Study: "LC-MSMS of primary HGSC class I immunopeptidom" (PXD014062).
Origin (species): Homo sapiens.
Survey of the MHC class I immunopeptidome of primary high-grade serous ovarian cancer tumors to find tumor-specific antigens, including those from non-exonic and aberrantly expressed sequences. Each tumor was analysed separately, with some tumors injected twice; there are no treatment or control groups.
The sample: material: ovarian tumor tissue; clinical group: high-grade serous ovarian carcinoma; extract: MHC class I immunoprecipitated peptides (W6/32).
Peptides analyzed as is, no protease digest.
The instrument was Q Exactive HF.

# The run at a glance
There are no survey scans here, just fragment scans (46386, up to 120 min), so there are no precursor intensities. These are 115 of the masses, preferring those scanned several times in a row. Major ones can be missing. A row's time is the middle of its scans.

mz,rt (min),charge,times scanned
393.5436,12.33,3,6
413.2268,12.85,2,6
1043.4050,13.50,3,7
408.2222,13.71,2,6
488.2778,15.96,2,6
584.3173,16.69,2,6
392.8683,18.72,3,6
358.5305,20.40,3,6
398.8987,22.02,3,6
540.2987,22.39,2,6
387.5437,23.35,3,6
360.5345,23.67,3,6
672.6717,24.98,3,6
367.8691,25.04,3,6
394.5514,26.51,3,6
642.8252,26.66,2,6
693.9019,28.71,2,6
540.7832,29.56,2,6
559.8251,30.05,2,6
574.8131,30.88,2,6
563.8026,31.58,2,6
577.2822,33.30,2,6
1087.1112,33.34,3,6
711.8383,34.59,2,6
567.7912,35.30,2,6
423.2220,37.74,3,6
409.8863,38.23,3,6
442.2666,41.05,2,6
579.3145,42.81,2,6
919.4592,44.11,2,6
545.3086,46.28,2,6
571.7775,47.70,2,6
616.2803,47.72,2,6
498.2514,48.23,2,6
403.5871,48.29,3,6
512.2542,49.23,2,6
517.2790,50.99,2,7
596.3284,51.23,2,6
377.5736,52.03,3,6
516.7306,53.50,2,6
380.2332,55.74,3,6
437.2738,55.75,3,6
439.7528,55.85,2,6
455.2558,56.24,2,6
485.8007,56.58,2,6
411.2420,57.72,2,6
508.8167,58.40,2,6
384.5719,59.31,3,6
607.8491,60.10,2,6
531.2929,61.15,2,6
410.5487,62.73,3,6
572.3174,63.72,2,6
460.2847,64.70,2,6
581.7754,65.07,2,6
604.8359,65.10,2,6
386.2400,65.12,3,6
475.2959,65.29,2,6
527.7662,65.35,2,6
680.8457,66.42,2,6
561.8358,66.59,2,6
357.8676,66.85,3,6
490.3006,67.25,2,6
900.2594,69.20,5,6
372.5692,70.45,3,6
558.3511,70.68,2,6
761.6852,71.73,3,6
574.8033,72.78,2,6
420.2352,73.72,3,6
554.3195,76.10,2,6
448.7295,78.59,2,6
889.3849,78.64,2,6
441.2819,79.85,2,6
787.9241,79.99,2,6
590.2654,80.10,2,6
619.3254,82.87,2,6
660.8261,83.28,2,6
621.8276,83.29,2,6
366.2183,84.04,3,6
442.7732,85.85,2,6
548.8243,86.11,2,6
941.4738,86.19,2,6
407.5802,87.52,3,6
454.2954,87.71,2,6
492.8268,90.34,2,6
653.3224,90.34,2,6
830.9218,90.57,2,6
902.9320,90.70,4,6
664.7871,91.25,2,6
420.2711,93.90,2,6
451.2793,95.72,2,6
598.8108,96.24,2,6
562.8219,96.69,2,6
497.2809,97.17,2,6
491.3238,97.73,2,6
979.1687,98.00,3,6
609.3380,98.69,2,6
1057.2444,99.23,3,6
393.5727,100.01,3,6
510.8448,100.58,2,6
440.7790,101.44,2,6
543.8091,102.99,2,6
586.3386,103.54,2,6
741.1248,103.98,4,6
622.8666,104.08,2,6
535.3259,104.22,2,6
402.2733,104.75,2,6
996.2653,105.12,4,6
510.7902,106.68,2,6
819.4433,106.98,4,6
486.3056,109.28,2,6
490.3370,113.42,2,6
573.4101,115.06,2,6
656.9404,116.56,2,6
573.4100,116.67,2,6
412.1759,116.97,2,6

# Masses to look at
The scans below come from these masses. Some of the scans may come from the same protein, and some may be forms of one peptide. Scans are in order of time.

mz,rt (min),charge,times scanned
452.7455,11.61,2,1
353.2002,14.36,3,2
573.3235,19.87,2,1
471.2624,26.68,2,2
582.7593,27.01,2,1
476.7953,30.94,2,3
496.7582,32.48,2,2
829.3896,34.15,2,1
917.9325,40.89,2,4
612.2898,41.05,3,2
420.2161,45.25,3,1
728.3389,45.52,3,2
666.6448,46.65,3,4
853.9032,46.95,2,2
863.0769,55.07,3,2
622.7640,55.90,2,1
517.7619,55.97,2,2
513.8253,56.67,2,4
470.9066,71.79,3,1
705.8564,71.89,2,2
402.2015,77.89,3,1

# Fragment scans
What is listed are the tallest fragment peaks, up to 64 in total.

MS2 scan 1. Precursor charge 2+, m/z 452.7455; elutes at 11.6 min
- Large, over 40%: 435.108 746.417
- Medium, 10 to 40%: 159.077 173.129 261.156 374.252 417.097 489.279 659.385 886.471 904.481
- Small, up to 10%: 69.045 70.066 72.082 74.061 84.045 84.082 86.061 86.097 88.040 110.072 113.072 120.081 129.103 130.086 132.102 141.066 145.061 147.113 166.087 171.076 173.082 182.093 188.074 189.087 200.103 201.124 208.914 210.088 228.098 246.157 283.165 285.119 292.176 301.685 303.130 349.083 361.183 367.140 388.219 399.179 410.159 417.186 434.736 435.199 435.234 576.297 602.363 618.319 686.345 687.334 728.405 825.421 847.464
Match: GTSGIDARK
How sure: confident, 99%
Marked peaks:
147.113 → y1
374.252 → y3
489.279 → y4
602.363 → y5
301.685 → y5^2
659.385 → y6
746.417 → y7
847.464 → y8
159.077 → b2
303.130 → b4
129.103 → y1-H2O
130.086 → y1-NH3
728.405 → y7-H2O
141.066 → b2-H2O
228.098 → b3-H2O
285.119 → b4-H2O
904.481 → parent
74.061 → T immonium
84.082 → K-NH3 immonium
86.097 → L/I immonium
88.040 → D immonium

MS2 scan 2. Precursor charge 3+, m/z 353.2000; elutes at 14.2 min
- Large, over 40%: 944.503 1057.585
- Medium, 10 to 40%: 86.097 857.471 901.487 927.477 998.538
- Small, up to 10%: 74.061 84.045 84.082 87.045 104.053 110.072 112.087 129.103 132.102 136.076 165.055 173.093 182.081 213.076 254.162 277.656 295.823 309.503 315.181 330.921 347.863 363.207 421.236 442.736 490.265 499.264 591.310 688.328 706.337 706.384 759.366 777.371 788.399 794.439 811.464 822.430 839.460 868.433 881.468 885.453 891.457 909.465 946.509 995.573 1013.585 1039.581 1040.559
Match: RPSGRRESL
How sure: probable, 90%
Marked peaks:
132.102 → y1
901.487 → y8
254.162 → b2
839.460 → b7
442.736 → y8-NH3^2
822.430 → b7-NH3
909.465 → b8-NH3
811.464 → a7
1057.585 → parent
84.045 → E-H2O immonium
86.097 → L/I immonium
112.087 → R-NH3 immonium

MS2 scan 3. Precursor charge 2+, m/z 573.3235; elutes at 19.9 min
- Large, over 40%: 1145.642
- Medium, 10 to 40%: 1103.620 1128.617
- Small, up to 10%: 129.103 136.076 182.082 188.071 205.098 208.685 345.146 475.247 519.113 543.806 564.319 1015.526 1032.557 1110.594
Match: no confident match

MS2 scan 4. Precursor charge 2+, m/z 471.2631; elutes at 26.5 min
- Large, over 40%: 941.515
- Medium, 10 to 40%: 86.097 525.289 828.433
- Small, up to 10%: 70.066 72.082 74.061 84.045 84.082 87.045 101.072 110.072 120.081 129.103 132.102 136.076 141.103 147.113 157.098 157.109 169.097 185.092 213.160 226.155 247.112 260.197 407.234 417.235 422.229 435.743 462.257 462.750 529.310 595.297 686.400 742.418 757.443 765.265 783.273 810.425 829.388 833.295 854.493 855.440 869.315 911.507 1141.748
Match: no confident match

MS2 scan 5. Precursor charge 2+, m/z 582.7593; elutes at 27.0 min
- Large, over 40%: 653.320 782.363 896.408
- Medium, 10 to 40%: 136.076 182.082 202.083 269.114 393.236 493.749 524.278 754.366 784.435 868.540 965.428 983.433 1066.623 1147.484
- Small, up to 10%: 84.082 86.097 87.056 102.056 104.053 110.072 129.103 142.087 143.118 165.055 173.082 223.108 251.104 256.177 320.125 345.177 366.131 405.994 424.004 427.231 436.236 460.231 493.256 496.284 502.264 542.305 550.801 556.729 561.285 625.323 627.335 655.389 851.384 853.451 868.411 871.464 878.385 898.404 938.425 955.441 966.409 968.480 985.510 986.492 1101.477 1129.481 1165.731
Match: RVHMEENSY
How sure: confident, 99%
Marked peaks:
182.082 → y1
269.114 → y2
256.177 → b2
393.236 → b3
524.278 → b4
653.320 → b5
782.363 → b6
896.408 → b7
983.433 → b8
251.104 → y2-H2O
366.131 → y3-NH3
965.428 → b8-H2O
966.409 → b8-NH3
496.284 → a4
625.323 → a5
754.366 → a6
868.411 → a7
955.441 → a8
202.083 → internal NS
87.056 → N immonium
102.056 → E immonium
104.053 → M immonium
110.072 → H immonium
136.076 → Y immonium

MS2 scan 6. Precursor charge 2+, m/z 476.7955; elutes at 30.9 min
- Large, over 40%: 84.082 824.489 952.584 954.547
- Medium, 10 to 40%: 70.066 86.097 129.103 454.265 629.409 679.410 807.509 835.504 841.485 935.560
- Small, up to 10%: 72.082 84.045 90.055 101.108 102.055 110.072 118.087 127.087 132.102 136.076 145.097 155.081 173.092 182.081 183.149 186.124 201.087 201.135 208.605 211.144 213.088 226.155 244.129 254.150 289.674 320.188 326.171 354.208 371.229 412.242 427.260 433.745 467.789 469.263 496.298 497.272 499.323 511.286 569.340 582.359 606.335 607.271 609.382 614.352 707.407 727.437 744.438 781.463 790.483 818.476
Match: KPIDKGPVV
How sure: confident, 98%
Marked peaks:
118.087 → y1
371.229 → y4
499.323 → y5
614.352 → y6
727.437 → y7
824.489 → y8
226.155 → b2
454.265 → b4
582.359 → b5
835.504 → b8
818.476 → b8-NH3
101.108 → a1
807.509 → a8
467.789 → parent-H2O^2
952.584 → parent
254.150 → internal GPV
326.171 → internal PID
511.286 → internal PIDKG
70.066 → P immonium
72.082 → V immonium
84.082 → K-NH3 immonium
86.097 → L/I immonium

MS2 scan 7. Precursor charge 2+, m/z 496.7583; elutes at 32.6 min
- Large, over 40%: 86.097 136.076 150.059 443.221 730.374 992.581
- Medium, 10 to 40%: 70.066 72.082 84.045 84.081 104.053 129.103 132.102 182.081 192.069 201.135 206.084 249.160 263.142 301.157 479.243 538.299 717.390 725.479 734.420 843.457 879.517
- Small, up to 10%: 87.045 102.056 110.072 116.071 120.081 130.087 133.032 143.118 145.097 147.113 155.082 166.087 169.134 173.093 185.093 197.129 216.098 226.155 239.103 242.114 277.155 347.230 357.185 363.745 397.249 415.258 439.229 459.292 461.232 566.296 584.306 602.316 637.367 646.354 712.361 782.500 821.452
Match: KPTSSTQIM
How sure: confident, 99%
Marked peaks:
150.059 → y1
263.142 → y2
226.155 → b2
602.316 → b6
730.374 → b7
843.457 → b8
584.306 → b6-H2O
712.361 → b7-H2O
70.066 → P immonium
84.045 → Q-NH3 immonium
84.081 → K-NH3 immonium
86.097 → L/I immonium
104.053 → M immonium

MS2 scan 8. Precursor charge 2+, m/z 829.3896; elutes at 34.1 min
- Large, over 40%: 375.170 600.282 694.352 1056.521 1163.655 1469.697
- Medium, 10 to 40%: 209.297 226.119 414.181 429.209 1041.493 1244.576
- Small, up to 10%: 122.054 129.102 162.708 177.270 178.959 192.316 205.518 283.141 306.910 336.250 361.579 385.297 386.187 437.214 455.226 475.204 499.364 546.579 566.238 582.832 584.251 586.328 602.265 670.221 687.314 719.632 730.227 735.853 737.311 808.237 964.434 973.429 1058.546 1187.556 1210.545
Match: TSPQGMPQHPPAPQGQ
How sure: probable, 90%
Marked peaks:
429.209 → y4
694.352 → y7
1056.521 → y10
1187.556 → y11
1244.576 → y12
1469.697 → y14
602.265 → b6
964.434 → b9
584.251 → b6-H2O
226.119 → internal PQ
283.141 → internal PQG
414.181 → internal PQGM

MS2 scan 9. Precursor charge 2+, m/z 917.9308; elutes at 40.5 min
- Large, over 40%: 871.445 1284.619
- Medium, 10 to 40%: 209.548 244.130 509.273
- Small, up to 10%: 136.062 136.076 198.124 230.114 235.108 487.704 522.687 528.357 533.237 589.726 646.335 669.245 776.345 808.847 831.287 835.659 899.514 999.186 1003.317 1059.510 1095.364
Match: YAQTSPQGMPQHPPAPQ
How sure: probable, 90%
Marked peaks:
244.130 → y2
509.273 → y5
646.335 → y6
871.445 → y8
1059.510 → y10
1284.619 → y12
235.108 → b2
533.237 → b5-H2O
230.114 → internal QT
136.076 → Y immonium

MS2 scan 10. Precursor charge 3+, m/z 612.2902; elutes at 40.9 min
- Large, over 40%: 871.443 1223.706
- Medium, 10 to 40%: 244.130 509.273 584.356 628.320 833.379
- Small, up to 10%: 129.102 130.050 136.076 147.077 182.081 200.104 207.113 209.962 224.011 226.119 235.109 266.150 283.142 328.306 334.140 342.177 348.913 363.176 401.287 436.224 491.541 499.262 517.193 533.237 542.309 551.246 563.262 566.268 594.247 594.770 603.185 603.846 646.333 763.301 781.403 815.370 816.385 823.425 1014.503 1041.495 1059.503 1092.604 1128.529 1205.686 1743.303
Same neutral mass as scan 9, in a different charge state and at about the same time. Recurring here: scan 9's b2, y2, y5, y6, y8 and y10.
Match: YAQTSPQGMPQHPPAPQ
How sure: confident, 99%
Marked peaks:
147.077 → y1
244.130 → y2
509.273 → y5
646.333 → y6
871.443 → y8
436.224 → y8^2
1059.503 → y10
235.109 → b2
551.246 → b5
833.379 → b8
130.050 → y1-NH3
226.119 → y2-H2O
533.237 → b5-H2O
815.370 → b8-H2O
207.113 → a2
200.104 → internal AQ
266.150 → internal PPA
283.142 → internal PQG
363.176 → internal PQH
628.320 → internal PQHPPA
136.076 → Y immonium

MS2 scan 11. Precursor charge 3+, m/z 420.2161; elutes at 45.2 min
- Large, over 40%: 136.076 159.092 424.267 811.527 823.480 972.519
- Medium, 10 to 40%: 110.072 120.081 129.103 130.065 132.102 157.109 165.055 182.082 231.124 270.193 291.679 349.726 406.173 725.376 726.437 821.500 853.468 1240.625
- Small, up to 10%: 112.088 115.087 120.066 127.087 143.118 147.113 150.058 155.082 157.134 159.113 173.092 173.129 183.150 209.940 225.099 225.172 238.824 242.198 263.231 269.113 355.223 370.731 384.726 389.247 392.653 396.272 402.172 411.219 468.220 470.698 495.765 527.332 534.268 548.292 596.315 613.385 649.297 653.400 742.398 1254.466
Match: RLPGWDKHSY
How sure: confident, 99%
Marked peaks:
182.082 → y1
269.113 → y2
406.173 → y3
534.268 → y4
649.297 → y5
270.193 → b2
424.267 → b4
725.376 → b6
853.468 → b7
495.765 → b8^2
127.087 → b2-NH3^2
972.519 → b8-H2O
242.198 → a2
396.272 → a4
155.082 → internal PG
225.099 → internal HS
468.220 → internal DKHS
110.072 → H immonium
112.088 → R-NH3 immonium
136.076 → Y immonium
159.092 → W immonium

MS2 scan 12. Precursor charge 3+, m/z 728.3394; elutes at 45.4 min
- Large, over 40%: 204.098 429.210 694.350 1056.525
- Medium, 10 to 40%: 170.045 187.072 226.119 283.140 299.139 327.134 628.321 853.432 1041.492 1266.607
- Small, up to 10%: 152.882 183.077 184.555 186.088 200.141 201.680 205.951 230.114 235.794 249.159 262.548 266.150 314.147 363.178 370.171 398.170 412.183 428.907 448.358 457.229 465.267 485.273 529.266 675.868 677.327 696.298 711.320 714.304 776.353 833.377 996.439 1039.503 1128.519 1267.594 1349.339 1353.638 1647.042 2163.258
Compared with scan 8, this peptide measures about 525.23 Da heavier. Shared peaks include scan 8's y4, y7 and y10.
Match: YYAQTSPQGMPQHPPAPQGQ
How sure: probable, 90%
Marked peaks:
204.098 → y2
429.210 → y4
694.350 → y7
1056.525 → y10
327.134 → b2
398.170 → b3
714.304 → b6
996.439 → b9
186.088 → y2-H2O
187.072 → y2-NH3
314.147 → y3-H2O
412.183 → y4-NH3
677.327 → y7-NH3
1039.503 → y10-NH3
696.298 → b6-H2O
833.377 → b15-H2O^2
299.139 → a2
370.171 → a3
226.119 → internal PQ
230.114 → internal QT
266.150 → internal PPA
283.140 → internal PQG
363.178 → internal PQH
628.321 → internal PQHPPA

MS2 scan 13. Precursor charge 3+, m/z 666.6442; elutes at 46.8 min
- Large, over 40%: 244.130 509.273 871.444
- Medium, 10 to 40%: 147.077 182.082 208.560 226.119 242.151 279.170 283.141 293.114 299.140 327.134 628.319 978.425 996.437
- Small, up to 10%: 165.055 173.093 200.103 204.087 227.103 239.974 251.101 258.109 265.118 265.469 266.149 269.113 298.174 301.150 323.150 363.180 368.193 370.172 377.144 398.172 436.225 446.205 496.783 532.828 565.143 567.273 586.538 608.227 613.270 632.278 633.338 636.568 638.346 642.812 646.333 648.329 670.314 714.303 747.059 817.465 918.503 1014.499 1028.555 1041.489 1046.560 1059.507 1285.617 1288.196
Compared with scan 10, the neutral mass is about 163.06 Da heavier. Shared peaks include scan 10's y1, y2, y5, y6, y8, y8^2 and y10. Shifted by that mass: scan 10's b2 to 398.172 (b3 here), b8 to 996.437 (b9 here).
Match: YYAQTSPQGMPQHPPAPQ
How sure: confident, 99%
Marked peaks:
147.077 → y1
244.130 → y2
509.273 → y5
646.333 → y6
871.444 → y8
436.225 → y8^2
1059.507 → y10
642.812 → y12^2
327.134 → b2
398.172 → b3
996.437 → b9
226.119 → y2-H2O
227.103 → y2-NH3
978.425 → b9-H2O
299.140 → a2
200.103 → internal AQ
266.149 → internal PPA
283.141 → internal PQG
301.150 → internal AQT
363.180 → internal PQH
370.172 → internal SPQG
628.319 → internal PQHPPA

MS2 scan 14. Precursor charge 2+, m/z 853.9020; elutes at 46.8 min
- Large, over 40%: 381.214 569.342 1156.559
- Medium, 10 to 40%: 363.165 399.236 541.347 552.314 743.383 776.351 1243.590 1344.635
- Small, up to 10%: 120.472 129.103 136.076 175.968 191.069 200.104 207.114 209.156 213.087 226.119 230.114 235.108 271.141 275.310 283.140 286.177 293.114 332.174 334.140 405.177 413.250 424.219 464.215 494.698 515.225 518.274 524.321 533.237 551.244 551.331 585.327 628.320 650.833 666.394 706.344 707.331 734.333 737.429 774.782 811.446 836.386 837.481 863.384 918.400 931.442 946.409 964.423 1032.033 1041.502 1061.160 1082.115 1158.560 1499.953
Relative to scan 9, this peptide measures about 128.06 Da lighter. Shared peaks include scan 9's b2. Shifted by that mass: scan 9's y5 to 381.214 (y4 here), y6 to 518.274 (y5 here), y8 to 743.383 (y7 here), y10 to 931.442 (y9 here), y12 to 1156.559 (y11 here).
Match: YAQTSPQGMPQHPPAP
How sure: confident, 99%
Marked peaks:
381.214 → y4
518.274 → y5
743.383 → y7
931.442 → y9
1156.559 → y11
1243.590 → y12
1344.635 → y13
235.108 → b2
363.165 → b3
464.215 → b4
551.244 → b5
776.351 → b7
964.423 → b9
533.237 → b5-H2O
946.409 → b9-H2O
207.114 → a2
200.104 → internal AQ
226.119 → internal PQ
230.114 → internal QT
283.140 → internal PQG
332.174 → internal HPP
628.320 → internal PQHPPA
136.076 → Y immonium

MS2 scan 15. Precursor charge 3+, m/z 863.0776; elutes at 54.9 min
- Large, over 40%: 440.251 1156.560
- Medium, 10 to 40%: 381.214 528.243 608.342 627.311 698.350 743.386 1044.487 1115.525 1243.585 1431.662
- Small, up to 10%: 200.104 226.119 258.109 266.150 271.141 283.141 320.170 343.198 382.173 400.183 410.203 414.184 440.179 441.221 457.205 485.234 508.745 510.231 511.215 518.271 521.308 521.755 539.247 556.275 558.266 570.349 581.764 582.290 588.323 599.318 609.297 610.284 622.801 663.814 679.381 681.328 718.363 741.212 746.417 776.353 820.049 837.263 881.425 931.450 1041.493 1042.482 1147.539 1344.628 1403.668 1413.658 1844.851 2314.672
Compared with scan 14, this peptide measures about 880.42 Da heavier. The peaks in common include that scan's y4, y5, y7, y9 and y11. Shifted by that mass: scan 14's b2 to 1115.525 (b9 here), b3 to 1243.585 (b10 here), b4 to 1344.628 (b11 here), b5 to 1431.662 (b12 here), b9 to 1844.851 (b16 here).
Match: YRQQAAYYAQTSPQGMPQHPPAP
How sure: confident, 99%
Marked peaks:
381.214 → y4
518.271 → y5
743.386 → y7
931.450 → y9
1156.560 → y11
320.170 → b2
718.363 → b6
881.425 → b7
441.221 → b7^2
1044.487 → b8
1115.525 → b9
558.266 → b9^2
1243.585 → b10
1344.628 → b11
1431.662 → b12
1844.851 → b16
266.150 → y3-H2O
1042.482 → y10-NH3
663.814 → b11-H2O^2
1413.658 → b12-H2O
1403.668 → a12
271.141 → internal QAA
283.141 → internal PQG

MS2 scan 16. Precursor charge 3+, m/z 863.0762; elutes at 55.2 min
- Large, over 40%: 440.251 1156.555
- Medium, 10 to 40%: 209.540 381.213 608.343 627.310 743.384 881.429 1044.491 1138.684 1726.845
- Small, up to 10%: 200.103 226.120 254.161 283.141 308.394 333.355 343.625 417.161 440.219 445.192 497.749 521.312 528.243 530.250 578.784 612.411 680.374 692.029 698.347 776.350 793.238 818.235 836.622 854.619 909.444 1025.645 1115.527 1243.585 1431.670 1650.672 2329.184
Same precursor as scan 15 and at about the same time. Shared peaks include that scan's b7, b8, b9, b10, b12, y4, y7 and y11.
Match: YRQQAAYYAQTSPQGMPQHPPAP
How sure: probable, 90%
Marked peaks:
381.213 → y4
743.384 → y7
1156.555 → y11
578.784 → y11^2
881.429 → b7
1044.491 → b8
1115.527 → b9
1243.585 → b10
1431.670 → b12
283.141 → internal PQG

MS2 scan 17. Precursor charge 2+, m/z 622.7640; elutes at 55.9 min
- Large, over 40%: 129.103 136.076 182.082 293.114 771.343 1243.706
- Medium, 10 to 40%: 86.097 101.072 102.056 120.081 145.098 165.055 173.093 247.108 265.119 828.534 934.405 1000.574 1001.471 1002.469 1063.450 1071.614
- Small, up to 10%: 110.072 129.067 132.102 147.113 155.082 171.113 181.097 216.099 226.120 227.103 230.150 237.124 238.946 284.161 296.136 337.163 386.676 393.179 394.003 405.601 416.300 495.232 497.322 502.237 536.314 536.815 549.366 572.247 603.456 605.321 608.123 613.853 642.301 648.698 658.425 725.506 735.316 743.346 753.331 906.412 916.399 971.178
Match: AQHGTFEYEY
How sure: confident, 99%
Marked peaks:
182.082 → y1
337.163 → b3
495.232 → b5
642.301 → b6
771.343 → b7
934.405 → b8
1063.450 → b9
293.114 → y2-H2O
753.331 → b7-H2O
916.399 → b8-H2O
743.346 → a7
906.412 → a8
296.136 → internal HGT
101.072 → Q immonium
102.056 → E immonium
110.072 → H immonium
120.081 → F immonium
136.076 → Y immonium

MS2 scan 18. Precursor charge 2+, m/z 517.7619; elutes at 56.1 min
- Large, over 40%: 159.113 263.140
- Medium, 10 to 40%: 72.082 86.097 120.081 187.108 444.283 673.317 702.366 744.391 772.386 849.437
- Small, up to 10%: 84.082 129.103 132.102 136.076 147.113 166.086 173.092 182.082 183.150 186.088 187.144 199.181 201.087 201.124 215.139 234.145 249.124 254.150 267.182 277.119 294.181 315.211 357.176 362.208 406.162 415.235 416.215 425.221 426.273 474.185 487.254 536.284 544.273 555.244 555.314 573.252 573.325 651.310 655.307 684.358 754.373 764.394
Match: KASEAGEVPF
How sure: confident, 99%
Marked peaks:
166.086 → y1
263.140 → y2
362.208 → y3
416.215 → b4
487.254 → b5
544.273 → b6
673.317 → b7
772.386 → b8
655.307 → b7-H2O
754.373 → b8-H2O
744.391 → a8
173.092 → internal EA-CO
201.087 → internal EA
357.176 → internal AGEV
72.082 → V immonium
84.082 → K-NH3 immonium
120.081 → F immonium

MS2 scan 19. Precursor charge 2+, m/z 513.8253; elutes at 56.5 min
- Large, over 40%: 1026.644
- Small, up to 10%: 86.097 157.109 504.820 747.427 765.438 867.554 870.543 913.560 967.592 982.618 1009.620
Match: RPGLRTTIL
How sure: possible, 60%
Marked peaks:
870.543 → y8
765.438 → b7-NH3
504.820 → parent-H2O^2
1026.644 → parent
86.097 → L/I immonium

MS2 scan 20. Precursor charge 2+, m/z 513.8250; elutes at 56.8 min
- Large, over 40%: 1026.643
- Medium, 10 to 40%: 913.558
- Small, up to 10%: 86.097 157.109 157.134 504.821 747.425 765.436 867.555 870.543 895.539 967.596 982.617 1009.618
Match: RPGLRTTIL
How sure: probable, 90%
Marked peaks:
870.543 → y8
895.539 → b8
765.436 → b7-NH3
867.555 → a8
504.821 → parent-H2O^2
1026.643 → parent
86.097 → L/I immonium

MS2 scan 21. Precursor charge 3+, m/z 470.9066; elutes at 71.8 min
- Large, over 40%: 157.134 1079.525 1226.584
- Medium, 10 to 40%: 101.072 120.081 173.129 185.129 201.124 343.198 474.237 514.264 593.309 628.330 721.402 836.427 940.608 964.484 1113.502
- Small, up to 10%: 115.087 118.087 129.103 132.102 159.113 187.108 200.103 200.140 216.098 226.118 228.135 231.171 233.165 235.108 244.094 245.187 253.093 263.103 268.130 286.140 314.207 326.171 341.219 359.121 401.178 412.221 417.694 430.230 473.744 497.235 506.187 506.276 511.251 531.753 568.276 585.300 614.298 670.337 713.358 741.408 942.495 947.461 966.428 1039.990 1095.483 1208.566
Match: ALFDQDKSSMRL
How sure: confident, 99%
Marked peaks:
132.102 → y1
506.276 → y4
593.309 → y5
721.402 → y6
836.427 → y7
964.484 → y8
1079.525 → y9
1226.584 → y10
670.337 → y11^2
185.129 → b2
947.461 → y8-NH3
473.744 → y8-H2O^2
474.237 → y8-NH3^2
531.753 → y9-NH3^2
1208.566 → y10-H2O
157.134 → a2
216.098 → internal DQ-CO
235.108 → internal FD-CO
244.094 → internal DQ
263.103 → internal FD
359.121 → internal DQD
506.187 → internal FDQD
101.072 → Q immonium
120.081 → F immonium

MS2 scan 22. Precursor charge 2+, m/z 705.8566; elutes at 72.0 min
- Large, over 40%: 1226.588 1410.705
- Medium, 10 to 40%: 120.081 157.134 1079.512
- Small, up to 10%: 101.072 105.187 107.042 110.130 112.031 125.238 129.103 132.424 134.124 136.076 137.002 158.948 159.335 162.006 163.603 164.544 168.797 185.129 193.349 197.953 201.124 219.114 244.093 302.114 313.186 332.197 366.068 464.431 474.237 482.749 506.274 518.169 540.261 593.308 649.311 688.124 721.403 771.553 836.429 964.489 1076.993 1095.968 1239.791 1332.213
The same neutral mass as scan 21, in a different charge state and at about the same time. The peaks in common include that scan's b2, y4, y5, y6, y7, y8, y9 and y10.
Match: ALFDQDKSSMRL
How sure: confident, 99%
Marked peaks:
506.274 → y4
593.308 → y5
721.403 → y6
836.429 → y7
964.489 → y8
482.749 → y8^2
1079.512 → y9
540.261 → y9^2
1226.588 → y10
185.129 → b2
332.197 → b3
474.237 → y8-NH3^2
157.134 → a2
1410.705 → parent
244.093 → internal DQ
101.072 → Q immonium
120.081 → F immonium

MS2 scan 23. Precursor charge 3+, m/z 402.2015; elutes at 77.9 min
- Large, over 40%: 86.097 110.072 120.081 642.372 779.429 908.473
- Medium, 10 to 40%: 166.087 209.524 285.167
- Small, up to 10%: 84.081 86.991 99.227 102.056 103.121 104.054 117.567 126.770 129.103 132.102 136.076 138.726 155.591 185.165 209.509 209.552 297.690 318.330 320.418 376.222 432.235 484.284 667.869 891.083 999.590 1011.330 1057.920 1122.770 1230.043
Match: RQFPLHEMF
How sure: confident, 99%
Marked peaks:
166.087 → y1
285.167 → b2
432.235 → b3
642.372 → b5
779.429 → b6
908.473 → b7
86.097 → L/I immonium
102.056 → E immonium
104.054 → M immonium
110.072 → H immonium
120.081 → F immonium

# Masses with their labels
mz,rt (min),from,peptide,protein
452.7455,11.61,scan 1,GTSGIDARK,ATP6V1B1
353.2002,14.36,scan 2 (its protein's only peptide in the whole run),RPSGRRESL,ITPR1 (rests on one peptide)
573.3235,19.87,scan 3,unknown,-
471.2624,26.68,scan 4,unknown,-
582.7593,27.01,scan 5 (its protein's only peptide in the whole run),RVHMEENSY,ZNF112 (rests on one peptide)
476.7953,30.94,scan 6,KPIDKGPVV,ATP6V1B1
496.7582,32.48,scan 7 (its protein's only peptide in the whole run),KPTSSTQIM,CREBRF (rests on one peptide)
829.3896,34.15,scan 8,TSPQGMPQHPPAPQGQ,FUBP1
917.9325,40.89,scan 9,YAQTSPQGMPQHPPAPQ,FUBP1
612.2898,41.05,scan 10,YAQTSPQGMPQHPPAPQ,FUBP1
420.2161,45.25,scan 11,RLPGWDKHSY,RANBP9 (or a close relative)
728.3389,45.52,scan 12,YYAQTSPQGMPQHPPAPQGQ,FUBP1
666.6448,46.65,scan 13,YYAQTSPQGMPQHPPAPQ,FUBP1
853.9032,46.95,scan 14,YAQTSPQGMPQHPPAP,FUBP1
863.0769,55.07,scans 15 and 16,YRQQAAYYAQTSPQGMPQHPPAP,FUBP1
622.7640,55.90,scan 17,AQHGTFEYEY,SFPQ
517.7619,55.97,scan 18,KASEAGEVPF,COPS6
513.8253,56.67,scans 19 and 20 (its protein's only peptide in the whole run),RPGLRTTIL,LYPD1 (rests on one peptide)
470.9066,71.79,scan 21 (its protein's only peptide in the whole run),ALFDQDKSSMRL,CPNE2 (rests on one peptide)
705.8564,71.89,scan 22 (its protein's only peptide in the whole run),ALFDQDKSSMRL,CPNE2 (rests on one peptide)
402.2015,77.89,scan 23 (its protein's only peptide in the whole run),RQFPLHEMF,TBC1D10C (rests on one peptide)

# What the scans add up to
- Scans 1 and 6: 2 peptides of V-type proton ATPase subunit B, kidney isoform (ATP6V1B1, P15313). These scans cover residues 95-103 and 131-139 of its 513 residues.
- Scans 8, 9, 10, 12, 13, 14, 15 and 16: 6 peptides of Far upstream element-binding protein 1 (FUBP1, Q96AE4). These scans cover residues 619-644 of its 644 residues.